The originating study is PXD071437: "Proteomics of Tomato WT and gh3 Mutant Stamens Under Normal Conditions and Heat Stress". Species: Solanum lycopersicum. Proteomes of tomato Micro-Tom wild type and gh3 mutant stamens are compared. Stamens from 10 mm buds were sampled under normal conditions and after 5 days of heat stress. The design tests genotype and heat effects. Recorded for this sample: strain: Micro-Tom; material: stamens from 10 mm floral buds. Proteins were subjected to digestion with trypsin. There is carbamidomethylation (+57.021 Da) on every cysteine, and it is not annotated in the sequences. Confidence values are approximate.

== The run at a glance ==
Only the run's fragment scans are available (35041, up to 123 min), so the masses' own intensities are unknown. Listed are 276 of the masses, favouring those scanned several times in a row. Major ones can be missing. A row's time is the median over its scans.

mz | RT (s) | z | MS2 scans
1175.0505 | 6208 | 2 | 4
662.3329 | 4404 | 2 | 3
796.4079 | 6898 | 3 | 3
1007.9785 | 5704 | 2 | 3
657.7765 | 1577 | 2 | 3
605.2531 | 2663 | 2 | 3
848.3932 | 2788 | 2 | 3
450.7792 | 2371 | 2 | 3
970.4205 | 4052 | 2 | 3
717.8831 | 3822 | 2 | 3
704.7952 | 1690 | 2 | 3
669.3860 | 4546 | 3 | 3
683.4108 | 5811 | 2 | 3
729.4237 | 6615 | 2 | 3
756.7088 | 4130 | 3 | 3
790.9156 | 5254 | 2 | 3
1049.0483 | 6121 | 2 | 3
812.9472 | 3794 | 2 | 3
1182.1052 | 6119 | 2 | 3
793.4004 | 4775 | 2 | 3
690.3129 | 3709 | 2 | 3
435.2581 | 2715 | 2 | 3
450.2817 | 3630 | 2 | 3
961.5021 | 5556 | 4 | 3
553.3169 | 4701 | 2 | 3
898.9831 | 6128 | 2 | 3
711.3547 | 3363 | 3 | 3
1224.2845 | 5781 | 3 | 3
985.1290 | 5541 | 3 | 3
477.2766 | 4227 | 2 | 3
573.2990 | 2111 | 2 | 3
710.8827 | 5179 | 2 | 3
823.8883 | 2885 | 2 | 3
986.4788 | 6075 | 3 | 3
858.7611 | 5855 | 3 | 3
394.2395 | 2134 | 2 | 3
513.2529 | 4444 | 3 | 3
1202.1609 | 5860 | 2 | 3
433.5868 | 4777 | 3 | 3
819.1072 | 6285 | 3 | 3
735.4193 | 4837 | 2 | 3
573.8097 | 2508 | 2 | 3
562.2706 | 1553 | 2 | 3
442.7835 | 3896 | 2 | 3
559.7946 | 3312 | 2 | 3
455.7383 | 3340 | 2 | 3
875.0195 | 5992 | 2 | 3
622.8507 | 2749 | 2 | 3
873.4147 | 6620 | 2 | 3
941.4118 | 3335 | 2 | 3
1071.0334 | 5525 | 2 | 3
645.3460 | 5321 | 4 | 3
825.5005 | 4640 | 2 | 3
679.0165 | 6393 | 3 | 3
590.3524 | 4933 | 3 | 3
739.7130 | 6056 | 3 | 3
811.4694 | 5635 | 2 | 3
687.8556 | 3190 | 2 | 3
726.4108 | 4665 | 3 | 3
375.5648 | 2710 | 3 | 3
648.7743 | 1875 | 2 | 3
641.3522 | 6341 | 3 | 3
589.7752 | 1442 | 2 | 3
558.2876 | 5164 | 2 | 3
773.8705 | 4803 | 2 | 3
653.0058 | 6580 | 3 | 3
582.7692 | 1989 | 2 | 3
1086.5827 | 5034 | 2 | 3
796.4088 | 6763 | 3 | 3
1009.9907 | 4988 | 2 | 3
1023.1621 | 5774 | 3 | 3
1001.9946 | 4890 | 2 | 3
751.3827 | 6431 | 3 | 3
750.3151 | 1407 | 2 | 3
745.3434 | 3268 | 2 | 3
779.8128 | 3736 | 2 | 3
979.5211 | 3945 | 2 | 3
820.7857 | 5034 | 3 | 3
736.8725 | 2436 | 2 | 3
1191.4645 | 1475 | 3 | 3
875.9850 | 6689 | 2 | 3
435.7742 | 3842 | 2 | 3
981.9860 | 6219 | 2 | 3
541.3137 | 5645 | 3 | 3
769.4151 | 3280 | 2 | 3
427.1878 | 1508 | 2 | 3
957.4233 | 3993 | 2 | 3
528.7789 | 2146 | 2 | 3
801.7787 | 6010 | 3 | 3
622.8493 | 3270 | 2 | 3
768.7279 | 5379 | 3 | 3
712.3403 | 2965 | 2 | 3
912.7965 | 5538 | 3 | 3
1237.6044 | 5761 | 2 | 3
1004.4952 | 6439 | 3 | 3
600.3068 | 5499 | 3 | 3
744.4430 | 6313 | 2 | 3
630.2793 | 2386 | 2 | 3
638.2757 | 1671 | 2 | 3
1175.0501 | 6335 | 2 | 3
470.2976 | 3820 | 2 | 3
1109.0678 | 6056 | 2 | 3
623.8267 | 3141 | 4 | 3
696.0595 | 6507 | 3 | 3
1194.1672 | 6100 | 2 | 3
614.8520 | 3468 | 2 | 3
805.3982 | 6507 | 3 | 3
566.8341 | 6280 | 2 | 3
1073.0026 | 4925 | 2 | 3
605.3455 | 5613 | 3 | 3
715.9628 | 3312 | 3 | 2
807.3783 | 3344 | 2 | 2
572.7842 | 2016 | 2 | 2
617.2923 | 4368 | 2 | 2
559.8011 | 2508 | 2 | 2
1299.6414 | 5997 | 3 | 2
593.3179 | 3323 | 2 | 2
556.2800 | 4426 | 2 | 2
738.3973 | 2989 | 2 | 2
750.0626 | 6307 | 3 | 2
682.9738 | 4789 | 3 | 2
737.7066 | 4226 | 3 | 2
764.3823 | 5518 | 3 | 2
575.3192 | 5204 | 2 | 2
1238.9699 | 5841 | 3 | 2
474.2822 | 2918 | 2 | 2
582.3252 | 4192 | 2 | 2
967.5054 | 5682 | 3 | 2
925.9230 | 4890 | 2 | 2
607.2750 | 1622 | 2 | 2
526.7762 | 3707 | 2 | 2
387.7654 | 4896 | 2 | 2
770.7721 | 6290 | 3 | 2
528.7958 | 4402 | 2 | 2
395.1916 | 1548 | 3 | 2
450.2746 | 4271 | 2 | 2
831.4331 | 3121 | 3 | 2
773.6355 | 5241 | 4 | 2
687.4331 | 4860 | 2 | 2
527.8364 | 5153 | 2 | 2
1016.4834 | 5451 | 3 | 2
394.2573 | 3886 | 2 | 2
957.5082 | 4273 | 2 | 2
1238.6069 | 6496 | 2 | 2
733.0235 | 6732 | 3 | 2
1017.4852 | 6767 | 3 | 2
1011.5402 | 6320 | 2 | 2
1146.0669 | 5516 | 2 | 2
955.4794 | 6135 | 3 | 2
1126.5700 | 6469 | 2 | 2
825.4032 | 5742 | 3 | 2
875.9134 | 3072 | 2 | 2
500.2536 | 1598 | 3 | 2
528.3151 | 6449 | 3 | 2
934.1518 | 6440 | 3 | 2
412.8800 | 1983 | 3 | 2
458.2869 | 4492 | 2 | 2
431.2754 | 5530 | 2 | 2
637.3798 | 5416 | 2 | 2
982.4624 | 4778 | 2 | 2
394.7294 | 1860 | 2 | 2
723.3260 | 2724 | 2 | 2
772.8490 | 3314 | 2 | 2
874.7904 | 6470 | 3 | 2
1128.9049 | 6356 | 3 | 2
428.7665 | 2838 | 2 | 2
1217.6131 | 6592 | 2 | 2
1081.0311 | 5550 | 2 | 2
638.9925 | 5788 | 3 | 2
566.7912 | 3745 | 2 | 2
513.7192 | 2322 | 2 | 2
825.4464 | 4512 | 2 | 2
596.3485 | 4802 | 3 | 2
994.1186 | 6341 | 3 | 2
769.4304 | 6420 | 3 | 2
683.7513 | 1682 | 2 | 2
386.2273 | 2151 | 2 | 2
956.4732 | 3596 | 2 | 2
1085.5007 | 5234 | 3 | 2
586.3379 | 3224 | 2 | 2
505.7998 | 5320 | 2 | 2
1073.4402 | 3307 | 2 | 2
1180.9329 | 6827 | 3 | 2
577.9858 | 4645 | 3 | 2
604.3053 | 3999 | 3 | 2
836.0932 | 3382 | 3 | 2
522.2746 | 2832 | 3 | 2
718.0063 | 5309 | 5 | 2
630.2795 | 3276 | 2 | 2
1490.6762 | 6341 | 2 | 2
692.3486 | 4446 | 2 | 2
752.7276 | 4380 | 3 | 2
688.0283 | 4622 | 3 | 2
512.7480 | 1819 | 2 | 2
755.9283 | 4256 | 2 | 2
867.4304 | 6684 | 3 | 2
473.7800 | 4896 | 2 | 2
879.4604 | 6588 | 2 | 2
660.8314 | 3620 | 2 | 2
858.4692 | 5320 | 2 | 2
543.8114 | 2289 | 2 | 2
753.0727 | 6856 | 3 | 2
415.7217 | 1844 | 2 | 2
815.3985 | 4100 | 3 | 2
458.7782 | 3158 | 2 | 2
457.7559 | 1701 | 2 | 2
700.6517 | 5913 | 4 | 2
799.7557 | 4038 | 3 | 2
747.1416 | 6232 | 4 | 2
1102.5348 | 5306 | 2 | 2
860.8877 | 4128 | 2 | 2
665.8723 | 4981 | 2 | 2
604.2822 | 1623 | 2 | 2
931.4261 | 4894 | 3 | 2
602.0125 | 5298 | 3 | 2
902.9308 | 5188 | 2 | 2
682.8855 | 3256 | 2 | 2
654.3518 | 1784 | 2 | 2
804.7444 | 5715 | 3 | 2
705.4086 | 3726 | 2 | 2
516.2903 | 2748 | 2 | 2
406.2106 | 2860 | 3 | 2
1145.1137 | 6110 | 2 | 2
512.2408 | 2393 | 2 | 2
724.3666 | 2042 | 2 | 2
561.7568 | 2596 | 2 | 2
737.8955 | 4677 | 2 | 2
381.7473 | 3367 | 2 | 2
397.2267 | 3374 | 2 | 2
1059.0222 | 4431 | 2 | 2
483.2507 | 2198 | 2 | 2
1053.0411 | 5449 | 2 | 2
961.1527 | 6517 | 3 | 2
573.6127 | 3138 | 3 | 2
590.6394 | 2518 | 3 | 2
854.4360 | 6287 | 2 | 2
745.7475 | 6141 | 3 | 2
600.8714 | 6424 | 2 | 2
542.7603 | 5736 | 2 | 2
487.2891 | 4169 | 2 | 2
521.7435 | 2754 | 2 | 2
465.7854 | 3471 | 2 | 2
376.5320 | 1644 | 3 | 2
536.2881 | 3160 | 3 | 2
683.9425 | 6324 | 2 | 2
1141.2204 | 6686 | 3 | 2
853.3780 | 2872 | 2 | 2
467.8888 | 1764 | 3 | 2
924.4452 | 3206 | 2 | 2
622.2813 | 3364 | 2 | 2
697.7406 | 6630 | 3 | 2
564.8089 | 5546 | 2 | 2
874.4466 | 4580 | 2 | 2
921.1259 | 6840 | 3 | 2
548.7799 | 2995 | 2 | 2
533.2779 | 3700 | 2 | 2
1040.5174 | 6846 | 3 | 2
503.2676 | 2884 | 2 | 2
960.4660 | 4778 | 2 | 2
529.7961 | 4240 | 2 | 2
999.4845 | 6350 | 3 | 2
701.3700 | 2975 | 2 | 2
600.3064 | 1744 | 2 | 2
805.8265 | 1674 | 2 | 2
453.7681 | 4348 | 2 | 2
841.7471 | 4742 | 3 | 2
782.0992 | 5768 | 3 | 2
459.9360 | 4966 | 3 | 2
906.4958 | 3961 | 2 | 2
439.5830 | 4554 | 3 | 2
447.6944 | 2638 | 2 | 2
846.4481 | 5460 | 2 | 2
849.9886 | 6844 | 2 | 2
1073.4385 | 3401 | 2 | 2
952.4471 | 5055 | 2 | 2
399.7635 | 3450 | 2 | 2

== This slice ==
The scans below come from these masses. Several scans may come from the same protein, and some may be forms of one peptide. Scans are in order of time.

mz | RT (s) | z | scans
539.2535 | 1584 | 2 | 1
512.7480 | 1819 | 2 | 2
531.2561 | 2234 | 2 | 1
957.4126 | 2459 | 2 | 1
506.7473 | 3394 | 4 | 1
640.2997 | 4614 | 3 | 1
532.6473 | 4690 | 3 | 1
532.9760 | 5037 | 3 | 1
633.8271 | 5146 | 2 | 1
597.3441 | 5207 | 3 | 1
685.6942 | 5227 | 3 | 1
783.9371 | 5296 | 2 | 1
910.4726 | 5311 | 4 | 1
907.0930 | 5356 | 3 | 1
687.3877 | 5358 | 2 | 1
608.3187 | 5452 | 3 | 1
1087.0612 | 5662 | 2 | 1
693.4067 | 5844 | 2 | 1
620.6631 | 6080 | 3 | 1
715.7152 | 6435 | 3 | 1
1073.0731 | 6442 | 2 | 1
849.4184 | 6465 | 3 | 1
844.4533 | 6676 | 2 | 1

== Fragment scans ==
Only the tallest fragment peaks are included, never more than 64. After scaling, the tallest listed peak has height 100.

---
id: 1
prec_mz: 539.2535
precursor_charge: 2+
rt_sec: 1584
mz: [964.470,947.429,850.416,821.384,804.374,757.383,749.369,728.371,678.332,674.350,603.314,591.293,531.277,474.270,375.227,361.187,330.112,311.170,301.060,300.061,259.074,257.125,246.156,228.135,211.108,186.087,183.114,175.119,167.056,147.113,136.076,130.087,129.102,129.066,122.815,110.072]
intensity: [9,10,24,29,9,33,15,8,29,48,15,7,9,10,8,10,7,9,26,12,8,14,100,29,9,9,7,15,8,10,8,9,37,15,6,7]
Labelled peaks:
175.119	y1 +R
246.156	y2 +A
361.187	y3 +D
474.270	y4 +L
603.314	y5 +E
674.350	y6 +A
821.384	y7 +M(+15.99)
129.066	b2 +AG
257.125	b3 +Q
757.383	y7-CH4SO
186.087	int. GQ
Possible peptides: {"AGQM(+15.99)AELDAR": 0.99}
Probable second peptide in the scan: LNTASTDVEK [z=2] - y1 147.113, b2 228.135, y3 375.227, y6 678.332, y7 749.369, y8 850.416

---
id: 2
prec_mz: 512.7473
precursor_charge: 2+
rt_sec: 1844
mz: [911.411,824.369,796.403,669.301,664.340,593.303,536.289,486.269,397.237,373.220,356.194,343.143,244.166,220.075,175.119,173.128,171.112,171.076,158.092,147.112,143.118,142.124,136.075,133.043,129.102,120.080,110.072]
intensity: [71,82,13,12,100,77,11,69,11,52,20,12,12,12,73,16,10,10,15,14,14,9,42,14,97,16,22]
Labelled peaks:
175.119	y1 +R
373.220	y3 +PT
536.289	y4 +Y
593.303	y5 +G
664.340	y6 +A
824.369	y7 +C
911.411	y8 +S
158.092	y1-NH3
356.194	y3-NH3
343.143	b3-H2O
173.128	a2
133.043	Imm-C(cam)
136.075	Imm-Y
Possible peptides: {"ISCAGYPTR": 0.99}

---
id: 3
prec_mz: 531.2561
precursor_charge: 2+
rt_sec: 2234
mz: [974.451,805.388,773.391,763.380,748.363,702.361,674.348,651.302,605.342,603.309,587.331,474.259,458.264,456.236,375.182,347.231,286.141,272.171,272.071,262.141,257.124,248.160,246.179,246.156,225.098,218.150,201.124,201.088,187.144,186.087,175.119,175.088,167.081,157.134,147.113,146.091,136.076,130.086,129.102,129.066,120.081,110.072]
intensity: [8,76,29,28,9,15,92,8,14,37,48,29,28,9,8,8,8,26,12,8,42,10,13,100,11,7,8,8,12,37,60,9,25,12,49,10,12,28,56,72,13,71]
Against scan 1, this peptide measures about 15.99 Da lighter. The peaks in common include that scan's b2, b3, y1, y2, y5 and y6. Moved by the same mass: that scan's y7 to 805.388.
Labelled peaks:
175.119	y1 +R
246.156	y2 +A
603.309	y5 +ELD
674.348	y6 +A
805.388	y7 +M
129.066	b2 +AG
257.124	b3 +Q
186.087	int. GQ
201.088	int. AE
Possible peptides: {"AGQMAELDAR": 0.99}

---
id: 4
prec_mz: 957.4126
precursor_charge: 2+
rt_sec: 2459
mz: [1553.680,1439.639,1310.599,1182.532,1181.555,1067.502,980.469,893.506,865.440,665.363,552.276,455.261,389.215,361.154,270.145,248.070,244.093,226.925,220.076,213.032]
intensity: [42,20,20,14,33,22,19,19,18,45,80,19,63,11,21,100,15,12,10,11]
Labelled peaks:
389.215	y3 +NQK
552.276	y4 +Y
665.363	y5 +I
865.440	y7 +AE
980.469	y8 +D
1067.502	y9 +S
1181.555	y10 +N
1310.599	y11 +E
1439.639	y12 +E
1553.680	y13 +N
248.070	b2 +SC
361.154	b3 +I
220.076	a2
244.093	int. NE
Possible peptides: {"SCINEENSDAEIYNQK": 0.99}

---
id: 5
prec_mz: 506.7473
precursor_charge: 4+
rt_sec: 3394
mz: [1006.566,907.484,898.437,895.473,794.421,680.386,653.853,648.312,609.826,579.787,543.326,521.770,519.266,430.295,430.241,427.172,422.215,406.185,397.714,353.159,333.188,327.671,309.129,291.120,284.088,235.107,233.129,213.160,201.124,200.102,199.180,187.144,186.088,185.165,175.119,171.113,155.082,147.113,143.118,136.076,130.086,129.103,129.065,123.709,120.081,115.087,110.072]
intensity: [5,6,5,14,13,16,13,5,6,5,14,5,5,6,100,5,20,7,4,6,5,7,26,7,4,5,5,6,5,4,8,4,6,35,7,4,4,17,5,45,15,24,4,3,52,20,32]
Labelled peaks:
175.119	y1 +R
333.188	y3 +TG
430.241	y4 +P
543.326	y5 +I
680.386	y6 +H
794.421	y7 +N
397.714	y7++
895.473	y8 +T
521.770	y9++ +F
309.129	b3 +GNH
422.215	b4 +L
519.266	b5 +P
291.120	b3-H2O
186.088	int. GQ
110.072	Imm-H
120.081	Imm-F
136.076	Imm-Y
Possible peptides: {"GNHLPYGQDFTNHIPTGR": 0.99}

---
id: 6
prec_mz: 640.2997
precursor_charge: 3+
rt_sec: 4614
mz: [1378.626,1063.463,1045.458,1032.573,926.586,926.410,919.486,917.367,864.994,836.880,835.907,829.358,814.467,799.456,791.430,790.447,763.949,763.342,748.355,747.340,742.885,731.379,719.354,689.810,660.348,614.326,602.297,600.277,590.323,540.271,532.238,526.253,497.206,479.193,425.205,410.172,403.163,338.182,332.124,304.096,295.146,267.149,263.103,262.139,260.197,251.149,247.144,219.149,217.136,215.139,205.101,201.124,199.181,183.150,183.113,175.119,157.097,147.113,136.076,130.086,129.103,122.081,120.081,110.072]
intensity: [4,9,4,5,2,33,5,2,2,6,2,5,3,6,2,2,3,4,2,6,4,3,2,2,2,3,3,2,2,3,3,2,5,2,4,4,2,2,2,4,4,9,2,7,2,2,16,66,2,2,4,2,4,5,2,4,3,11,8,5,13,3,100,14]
Labelled peaks:
147.113	y1 +K
262.139	y2 +D
425.205	y3 +Y
526.253	y4 +T
829.358	y7 +SES
926.410	y8 +P
1063.463	y9 +H
532.238	y9++
1378.626	y12 +DSI
689.810	y12++
763.342	y13++ +F
836.880	y14++ +F
247.144	b2 +FV
129.103	y1-H2O
130.086	y1-NH3
1045.458	y9-H2O
219.149	a2
183.113	int. SI-H2O
201.124	int. SI
251.149	int. IH
263.103	int. FD
267.149	int. FF-CO
295.146	int. FF
338.182	int. SIH
410.172	int. FFD
497.206	int. FFDS
110.072	Imm-H
120.081	Imm-F
136.076	Imm-Y
Possible peptides: {"FVFFDSIHPSESTYDK": 0.99}

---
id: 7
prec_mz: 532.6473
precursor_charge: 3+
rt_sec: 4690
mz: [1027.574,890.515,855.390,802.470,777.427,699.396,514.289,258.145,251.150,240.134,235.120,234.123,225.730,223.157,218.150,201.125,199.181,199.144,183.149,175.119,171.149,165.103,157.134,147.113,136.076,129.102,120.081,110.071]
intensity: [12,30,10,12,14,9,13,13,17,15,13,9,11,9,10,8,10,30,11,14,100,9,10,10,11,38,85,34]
Labelled peaks:
147.113	y1 +K
218.150	y2 +A
777.427	y7
890.515	y8 +L
1027.574	y9 +H
514.289	y9++
699.396	y13++
199.144	b2 +VV
129.102	y1-H2O
201.125	y2-NH3
171.149	a2
223.157	int. LH-CO
240.134	int. VAS-H2O
251.150	int. LH
258.145	int. VAS
110.071	Imm-H
120.081	Imm-F
Possible peptides: {"VVASVLHLGNLQFAK": 0.90}

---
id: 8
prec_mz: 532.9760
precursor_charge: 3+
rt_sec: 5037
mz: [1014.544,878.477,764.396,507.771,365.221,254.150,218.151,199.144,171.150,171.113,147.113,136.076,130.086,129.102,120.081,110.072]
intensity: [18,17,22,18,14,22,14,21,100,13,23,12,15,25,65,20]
Labelled peaks:
147.113	y1 +K
218.151	y2 +A
365.221	y3 +F
764.396	y7
1014.544	y9 +HL
507.771	y9++
199.144	b2 +VV
129.102	y1-H2O
130.086	y1-NH3
171.150	a2
171.113	int. VA
110.072	Imm-H
120.081	Imm-F
Possible peptides: {"VVASILHLGNIDFAK": 0.90}

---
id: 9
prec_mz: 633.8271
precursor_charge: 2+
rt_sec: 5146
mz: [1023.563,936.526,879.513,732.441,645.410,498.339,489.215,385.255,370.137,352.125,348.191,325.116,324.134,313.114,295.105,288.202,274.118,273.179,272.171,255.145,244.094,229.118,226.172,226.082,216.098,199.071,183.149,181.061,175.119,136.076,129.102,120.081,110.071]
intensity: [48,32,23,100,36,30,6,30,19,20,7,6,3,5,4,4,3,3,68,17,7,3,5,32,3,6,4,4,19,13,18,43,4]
Labelled peaks:
175.119	y1 +R
272.171	y2 +P
385.255	y3 +L
498.339	y4 +L
645.410	y5 +F
732.441	y6 +S
879.513	y7 +F
936.526	y8 +G
1023.563	y9 +S
244.094	b2 +EN
255.145	y2-NH3
226.082	b2-H2O
313.114	b3-H2O
370.137	b4-H2O
216.098	a2
348.191	int. SFL
120.081	Imm-F
Possible peptides: {"ENSGFSFLLPR": 0.99}

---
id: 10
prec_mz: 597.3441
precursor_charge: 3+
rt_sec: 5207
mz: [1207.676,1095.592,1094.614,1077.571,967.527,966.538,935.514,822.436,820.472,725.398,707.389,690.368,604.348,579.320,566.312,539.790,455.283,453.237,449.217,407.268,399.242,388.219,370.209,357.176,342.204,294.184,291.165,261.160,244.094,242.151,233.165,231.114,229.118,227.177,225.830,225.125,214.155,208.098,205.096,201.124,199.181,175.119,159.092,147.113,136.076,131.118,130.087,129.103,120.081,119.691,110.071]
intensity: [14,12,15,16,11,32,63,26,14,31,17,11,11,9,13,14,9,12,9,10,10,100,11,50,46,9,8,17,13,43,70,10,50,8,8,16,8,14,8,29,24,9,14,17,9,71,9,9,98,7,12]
Labelled peaks:
147.113	y1 +K
291.165	y3 +GS
388.219	y4 +P
725.398	y7 +SHL
966.538	y9 +LQ
1094.614	y10 +Q
1207.676	y11 +I
604.348	y11++
242.151	b2 +LQ
357.176	b3 +D
129.103	y1-H2O
130.087	y1-NH3
370.209	y4-H2O
707.389	y7-H2O
1077.571	y10-NH3
225.125	b2-NH3
453.237	b4-NH3
566.312	b5-NH3
214.155	a2
342.204	int. DLL
110.071	Imm-H
Possible peptides: {"LQDLLIQLQSHLPGSK": 0.99}

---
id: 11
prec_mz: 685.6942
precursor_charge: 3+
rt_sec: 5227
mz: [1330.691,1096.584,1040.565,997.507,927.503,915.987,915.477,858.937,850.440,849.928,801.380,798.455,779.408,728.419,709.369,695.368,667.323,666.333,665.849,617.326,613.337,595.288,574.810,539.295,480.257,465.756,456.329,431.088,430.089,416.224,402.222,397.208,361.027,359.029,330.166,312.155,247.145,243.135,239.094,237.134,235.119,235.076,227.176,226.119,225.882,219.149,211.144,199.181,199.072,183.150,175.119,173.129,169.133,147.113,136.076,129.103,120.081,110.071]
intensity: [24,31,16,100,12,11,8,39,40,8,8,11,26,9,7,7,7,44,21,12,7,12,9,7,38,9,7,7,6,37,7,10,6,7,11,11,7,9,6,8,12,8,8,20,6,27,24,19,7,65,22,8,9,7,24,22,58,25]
Labelled peaks:
175.119	y1 +R
480.257	y4 +AAY
595.288	y5 +D
666.333	y6 +A
779.408	y7 +I
850.440	y8 +A
997.507	y9 +F
1096.584	y10 +V
617.326	y11++ +H
1330.691	y12 +P
665.849	y12++
709.369	y13++ +S
858.937	y16++ +GEL
915.477	y17++ +L
226.119	b3 +GAP
695.368	b14++
849.928	y16-H2O++
1040.565	b11-H2O
183.150	int. PL-CO
211.144	int. PL
219.149	int. VF-CO
235.119	int. PH
237.134	int. HV
243.135	int. EL
247.145	int. VF
312.155	int. ELS-H2O
330.166	int. ELS
397.208	int. PLGE
110.071	Imm-H
120.081	Imm-F
136.076	Imm-Y
915.987	y17++ iso1
Possible peptides: {"GAPLGELSPHVFAIADAAYR": 0.99}

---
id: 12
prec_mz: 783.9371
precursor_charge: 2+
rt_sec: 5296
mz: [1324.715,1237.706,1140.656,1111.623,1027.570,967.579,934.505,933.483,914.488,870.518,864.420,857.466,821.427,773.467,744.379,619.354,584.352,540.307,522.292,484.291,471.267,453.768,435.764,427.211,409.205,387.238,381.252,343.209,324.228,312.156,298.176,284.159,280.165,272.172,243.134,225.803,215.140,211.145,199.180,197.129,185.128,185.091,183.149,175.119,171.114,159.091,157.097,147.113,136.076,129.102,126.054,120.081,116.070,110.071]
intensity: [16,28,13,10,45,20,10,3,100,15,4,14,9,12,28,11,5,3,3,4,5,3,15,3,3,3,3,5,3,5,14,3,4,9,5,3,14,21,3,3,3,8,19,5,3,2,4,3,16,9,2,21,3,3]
Labelled peaks:
175.119	y1 +R
272.172	y2 +P
343.209	y3 +A
471.267	y4 +Q
584.352	y5 +I
744.379	y6 +C
857.466	y7 +L
914.488	y8 +G
1027.570	y9 +L
1140.656	y10 +L
1237.706	y11 +P
619.354	y11++
243.134	b2 +EI
540.307	b5 +SPL
312.156	b3-H2O
409.205	b4-H2O
522.292	b5-H2O
215.140	a2
157.097	int. SP-CO
171.114	int. LG
183.149	int. PL-CO
185.091	int. SP
211.145	int. PL
280.165	int. ISP-H2O
298.176	int. ISP
324.228	int. PLL
381.252	int. PLLG
Possible peptides: {"EISPLLGLCIQAPR": 0.99}

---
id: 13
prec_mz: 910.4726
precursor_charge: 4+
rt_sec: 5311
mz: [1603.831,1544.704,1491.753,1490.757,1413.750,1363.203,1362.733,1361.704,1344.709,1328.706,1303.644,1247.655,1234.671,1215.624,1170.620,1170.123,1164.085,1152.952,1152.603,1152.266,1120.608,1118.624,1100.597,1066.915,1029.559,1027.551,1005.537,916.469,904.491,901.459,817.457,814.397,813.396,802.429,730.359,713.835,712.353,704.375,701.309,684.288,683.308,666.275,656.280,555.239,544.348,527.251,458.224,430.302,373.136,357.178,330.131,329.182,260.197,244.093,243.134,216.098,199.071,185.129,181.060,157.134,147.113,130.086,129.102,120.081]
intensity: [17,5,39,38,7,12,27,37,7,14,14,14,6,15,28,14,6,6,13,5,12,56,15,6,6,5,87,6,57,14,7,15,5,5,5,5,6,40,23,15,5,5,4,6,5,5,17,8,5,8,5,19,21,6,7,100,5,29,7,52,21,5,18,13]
Labelled peaks:
147.113	y1 +K
260.197	y2 +L
802.429	y7
916.469	y8 +N
1029.559	y9 +L
1100.597	y10 +A
1215.624	y11 +D
1328.706	y12 +I
901.459	y16++
1170.123	y21++
1363.203	y24++ +EEK
1152.266	y31+++
185.129	b2 +AI
129.102	y1-H2O
130.086	y1-NH3
157.134	a2
330.131	int. EEA
357.178	int. ENL
1152.603	y31+++ iso1
1170.620	y21++ iso1
Possible peptides: {"AIEEATSIVEEKPVLVEDTEKIDALNAEVENLK": 0.90}
Probable second peptide in the scan: SQIENELTSICNGILK [z=2] - b2 216.098, b3 329.182, y4 430.302, b4 458.224, y5 544.348, b6 701.309, y6 704.375, b7 814.397, y7 817.457, y8 904.491, y9 1005.537, y10 1118.624, y12 1361.704, y13 1490.757, y14 1603.831

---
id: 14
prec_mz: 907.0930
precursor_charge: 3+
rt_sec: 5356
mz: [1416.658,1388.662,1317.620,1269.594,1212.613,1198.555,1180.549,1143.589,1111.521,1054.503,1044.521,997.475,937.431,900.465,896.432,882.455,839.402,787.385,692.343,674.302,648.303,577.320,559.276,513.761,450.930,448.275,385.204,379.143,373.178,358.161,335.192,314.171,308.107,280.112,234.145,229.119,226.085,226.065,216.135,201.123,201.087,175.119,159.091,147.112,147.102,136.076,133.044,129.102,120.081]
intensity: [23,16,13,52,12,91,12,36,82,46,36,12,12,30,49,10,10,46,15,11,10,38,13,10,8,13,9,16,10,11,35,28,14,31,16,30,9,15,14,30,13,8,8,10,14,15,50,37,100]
Labelled peaks:
147.112	y1 +K
234.145	y2 +S
335.192	y3 +T
448.275	y4 +L
577.320	y5 +E
692.343	y6 +D
839.402	y7 +F
896.432	y8 +G
997.475	y9 +T
1054.503	y10 +G
1111.521	y11 +G
1198.555	y12 +S
1269.594	y13 +A
1416.658	y14 +F
229.119	b2 +DL
559.276	b5 +SKD
674.302	b6 +D
787.385	b7 +L
900.465	b8 +L
1044.521	b10 +SG
1143.589	b11 +V
129.102	y1-H2O
216.135	y2-H2O
1180.549	y12-H2O
882.455	b8-H2O
513.761	b10-H2O++
201.123	a2
280.112	int. CF-CO
308.107	int. CF
358.161	int. DEL
379.143	int. CFA
120.081	Imm-F
133.044	Imm-C(cam)
Possible peptides: {"DLSKDDLLSGVCFASGGTGFDELTSK": 0.99}

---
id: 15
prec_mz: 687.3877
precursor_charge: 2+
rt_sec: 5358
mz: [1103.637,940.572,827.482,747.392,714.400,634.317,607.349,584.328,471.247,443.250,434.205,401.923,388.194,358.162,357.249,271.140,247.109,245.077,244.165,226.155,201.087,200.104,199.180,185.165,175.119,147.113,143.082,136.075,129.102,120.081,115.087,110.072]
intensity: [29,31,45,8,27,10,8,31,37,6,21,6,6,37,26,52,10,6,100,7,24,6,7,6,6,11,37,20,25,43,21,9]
Labelled peaks:
147.113	y1 +K
244.165	y2 +P
357.249	y3 +L
714.400	y6 +DEI
827.482	y7 +I
940.572	y8 +L
1103.637	y9 +Y
143.082	b2 +AA
271.140	b3 +Q
434.205	b4 +Y
129.102	y1-H2O
226.155	y2-H2O
607.349	y10-H2O++
115.087	a2
200.104	int. AQ
245.077	int. DE
358.162	int. IDE
471.247	int. LIDE
136.075	Imm-Y
Possible peptides: {"AAQYLIDEILPK": 0.99}

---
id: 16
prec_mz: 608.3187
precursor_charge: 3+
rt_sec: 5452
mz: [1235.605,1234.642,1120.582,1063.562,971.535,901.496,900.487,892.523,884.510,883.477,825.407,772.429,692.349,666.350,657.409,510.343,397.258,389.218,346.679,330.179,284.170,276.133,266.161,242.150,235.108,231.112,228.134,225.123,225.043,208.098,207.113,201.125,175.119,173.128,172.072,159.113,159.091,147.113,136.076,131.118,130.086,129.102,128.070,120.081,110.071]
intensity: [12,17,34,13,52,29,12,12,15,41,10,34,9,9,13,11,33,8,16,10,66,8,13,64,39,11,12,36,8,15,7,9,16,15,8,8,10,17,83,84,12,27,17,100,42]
Labelled peaks:
147.113	y1 +K
284.170	y2 +H
397.258	y3 +L
510.343	y4 +L
657.409	y5 +F
772.429	y6 +D
900.487	y7 +Q
1063.562	y8 +Y
1120.582	y9 +G
1234.642	y10 +N
242.150	b2 +LQ
389.218	b3 +F
129.102	y1-H2O
130.086	y1-NH3
266.161	y2-H2O
883.477	y7-NH3
225.123	b2-NH3
172.072	int. NG
173.128	int. SL-CO
201.125	int. SL
207.113	int. FS-CO
228.134	int. LN
235.108	int. FS
276.133	int. QF
110.071	Imm-H
120.081	Imm-F
136.076	Imm-Y
Possible peptides: {"LQFSLNGYQDFLLHK": 0.99}

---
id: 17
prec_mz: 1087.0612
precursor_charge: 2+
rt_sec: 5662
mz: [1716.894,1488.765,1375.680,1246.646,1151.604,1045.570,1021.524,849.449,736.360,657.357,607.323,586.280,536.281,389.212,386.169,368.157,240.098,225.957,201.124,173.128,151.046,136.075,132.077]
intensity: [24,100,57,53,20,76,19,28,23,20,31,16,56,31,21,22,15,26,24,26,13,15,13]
Labelled peaks:
389.212	y4
536.281	y5 +F
607.323	y6 +A
736.360	y7 +E
849.449	y8 +L
1045.570	y10 +PV
1246.646	y12 +SN
1375.680	y13 +E
1488.765	y14 +L
201.124	b2 +TV
586.280	b5 +EQQ
173.128	a2
368.157	int. EQQ-H2O
386.169	int. EQQ
657.357	int. PVLEAF
Possible peptides: {"TVEQQVLESNPVLEAFGNAK": 0.99}

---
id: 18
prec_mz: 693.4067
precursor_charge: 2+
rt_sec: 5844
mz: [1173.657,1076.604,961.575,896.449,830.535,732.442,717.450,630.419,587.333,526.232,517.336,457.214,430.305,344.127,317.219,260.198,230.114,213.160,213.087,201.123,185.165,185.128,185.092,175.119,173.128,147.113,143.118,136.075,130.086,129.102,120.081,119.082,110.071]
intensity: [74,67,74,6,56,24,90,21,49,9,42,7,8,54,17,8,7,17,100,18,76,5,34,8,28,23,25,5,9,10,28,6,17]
Labelled peaks:
147.113	y1 +K
260.198	y2 +L
317.219	y3 +G
430.305	y4 +L
517.336	y5 +S
630.419	y6 +I
717.450	y7 +S
830.535	y8 +L
961.575	y9 +M
1076.604	y10 +D
1173.657	y11 +P
587.333	y11++
213.160	b2 +LV
129.102	y1-H2O
130.086	y1-NH3
185.165	a2
173.128	int. LS-CO
185.092	int. PD-CO
201.123	int. LS
213.087	int. PD
344.127	int. PDM
457.214	int. PDML
Possible peptides: {"LVPDMLSISLGLK": 0.99}

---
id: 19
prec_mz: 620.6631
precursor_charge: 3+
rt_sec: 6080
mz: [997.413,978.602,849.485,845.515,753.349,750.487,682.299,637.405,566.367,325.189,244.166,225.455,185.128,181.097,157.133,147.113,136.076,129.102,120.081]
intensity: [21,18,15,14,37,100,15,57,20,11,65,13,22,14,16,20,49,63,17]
Labelled peaks:
147.113	y1 +K
244.166	y2 +P
753.349	y6
997.413	y8 +DE
566.367	b6
637.405	b7 +A
750.487	b8 +L
978.602	b10 +LD
129.102	y1-H2O
157.133	int. IA-CO
185.128	int. IA
325.189	int. PGGI
120.081	Imm-F
Possible peptides: {"KPGGIIALLDEACMFPK": 0.99}

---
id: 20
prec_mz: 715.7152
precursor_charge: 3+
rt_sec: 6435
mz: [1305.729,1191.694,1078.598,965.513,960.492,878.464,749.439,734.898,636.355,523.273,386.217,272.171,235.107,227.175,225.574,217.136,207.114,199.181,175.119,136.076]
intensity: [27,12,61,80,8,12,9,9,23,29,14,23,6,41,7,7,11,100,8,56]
Labelled peaks:
175.119	y1 +R
272.171	y2 +P
386.217	y3 +N
523.273	y4 +H
636.355	y5 +I
749.439	y6 +L
965.513	y8 +SE
1078.598	y9 +I
1191.694	y10 +L
1305.729	y11 +N
734.898	y12++ +Y
878.464	y15++ +ADT
227.175	b2 +IL
199.181	a2
207.114	int. YA-CO
235.107	int. YA
136.076	Imm-Y
Possible peptides: {"ILYADTYNLISELIHNPR": 0.99}

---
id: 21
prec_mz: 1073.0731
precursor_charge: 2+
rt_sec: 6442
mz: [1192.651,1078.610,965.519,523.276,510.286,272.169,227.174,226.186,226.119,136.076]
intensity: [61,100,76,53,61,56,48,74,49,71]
The same neutral mass as scan 20, at another charge and at about the same time. Recurring here: scan 20's b2, y2, y4, y8 and y9.
Labelled peaks:
272.169	y2 +PR
523.276	y4 +HN
965.519	y8
1078.610	y9 +I
227.174	b2 +IL
136.076	Imm-Y
Possible peptides: {"ILYADTYNLISELIHNPR": 0.90}

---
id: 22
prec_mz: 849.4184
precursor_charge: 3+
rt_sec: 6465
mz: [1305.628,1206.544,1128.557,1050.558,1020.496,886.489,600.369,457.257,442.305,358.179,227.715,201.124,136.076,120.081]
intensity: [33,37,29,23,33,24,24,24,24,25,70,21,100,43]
Labelled peaks:
1128.557	y9
1020.496	b9
1206.544	b11 +GE
1305.628	b12 +V
120.081	Imm-F
136.076	Imm-Y
Possible peptides: {"TDFTIAHYAGEVLYQSDLFLDK": 0.60}

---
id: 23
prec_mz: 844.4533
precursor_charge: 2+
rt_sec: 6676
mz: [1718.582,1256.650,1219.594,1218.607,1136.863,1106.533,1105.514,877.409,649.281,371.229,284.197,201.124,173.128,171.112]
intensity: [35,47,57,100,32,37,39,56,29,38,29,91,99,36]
Labelled peaks:
877.409	y7
1105.514	y9 +DI
1218.607	y10 +L
201.124	b2 +SL
371.229	b4 +IG
173.128	a2
171.112	int. IG
284.197	int. LIG
Possible peptides: {"SLIGVLDIYGFESFK": 0.60, "SIIGVLDIYGFESFK": 0.30}

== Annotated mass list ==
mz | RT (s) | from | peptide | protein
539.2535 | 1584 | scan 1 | AGQM(+15.99)AELDAR | Myosin XI (A0A3Q7GPQ8)
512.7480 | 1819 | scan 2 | ISCAGYPTR | Myosin XI (A0A3Q7GPQ8)
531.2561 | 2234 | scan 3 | AGQMAELDAR | Myosin XI (A0A3Q7GPQ8)
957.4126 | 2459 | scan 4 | SCINEENSDAEIYNQK | Uncharacterized protein (A0A494G9I6)
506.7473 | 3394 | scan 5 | GNHLPYGQDFTNHIPTGR | Uncharacterized protein (A0A494G9I6)
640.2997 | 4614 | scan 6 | FVFFDSIHPSESTYDK | Uncharacterized protein (A0A494G9I6)
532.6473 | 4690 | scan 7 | VVASVLHLGNLQFAK | Myosin XI (A0A3Q7GPQ8)
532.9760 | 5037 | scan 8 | VVASILHLGNIDFAK | a variant or close relative of Myosin XI (A0A3Q7GPQ8)
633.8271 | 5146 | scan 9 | ENSGFSFLLPR | Myosin XI (A0A3Q7GPQ8)
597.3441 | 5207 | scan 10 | LQDLLIQLQSHLPGSK | Uncharacterized protein (A0A494G9I6)
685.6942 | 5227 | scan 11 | GAPLGELSPHVFAIADAAYR | Myosin XI (A0A3Q7GPQ8)
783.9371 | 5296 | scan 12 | EISPLLGLCIQAPR | Myosin XI (A0A3Q7GPQ8)
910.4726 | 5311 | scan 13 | AIEEATSIVEEKPVLVEDTEKIDALNAEVENLK | Myosin XI (A0A3Q7GPQ8)
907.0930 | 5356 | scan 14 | DLSKDDLLSGVCFASGGTGFDELTSK | Uncharacterized protein (A0A494G9I6)
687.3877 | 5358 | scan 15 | AAQYLIDEILPK | Uncharacterized protein (A0A494G9I6)
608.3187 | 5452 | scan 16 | LQFSLNGYQDFLLHK | Uncharacterized protein (A0A494G9I6)
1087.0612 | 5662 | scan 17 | TVEQQVLESNPVLEAFGNAK | Myosin XI (A0A3Q7GPQ8)
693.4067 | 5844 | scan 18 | LVPDMLSISLGLK | Uncharacterized protein (A0A494G9I6)
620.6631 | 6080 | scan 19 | KPGGIIALLDEACMFPK | Myosin XI (A0A3Q7GPQ8)
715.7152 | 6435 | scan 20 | ILYADTYNLISELIHNPR | Uncharacterized protein (A0A494G9I6)
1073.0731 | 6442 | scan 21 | ILYADTYNLISELIHNPR | Uncharacterized protein (A0A494G9I6)
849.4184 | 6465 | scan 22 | TDFTIAHYAGEVLYQSDLFLDK (uncertain) | Myosin XI (A0A3Q7GPQ8), if the peptide is right
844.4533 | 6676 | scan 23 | SLIGVLDIYGFESFK (I or L uncertain) | Myosin XI (A0A3Q7GPQ8)

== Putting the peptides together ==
- Scans 1, 2, 3, 7, 8, 9, 11, 12, 13, 17, 19 and 23: 11 peptides of Myosin XI (LOC101245463, A0A3Q7GPQ8) or of its close relatives. Scan 22 may belong here too.
- Scans 4, 5, 6, 10, 14, 15, 16, 18, 20 and 21: 9 peptides of Uncharacterized protein (LOC101267219, A0A494G9I6). These scans cover residues 56-73, 79-91, 102-127, 189-203, 243-292 and 328-355 of its 359 residues.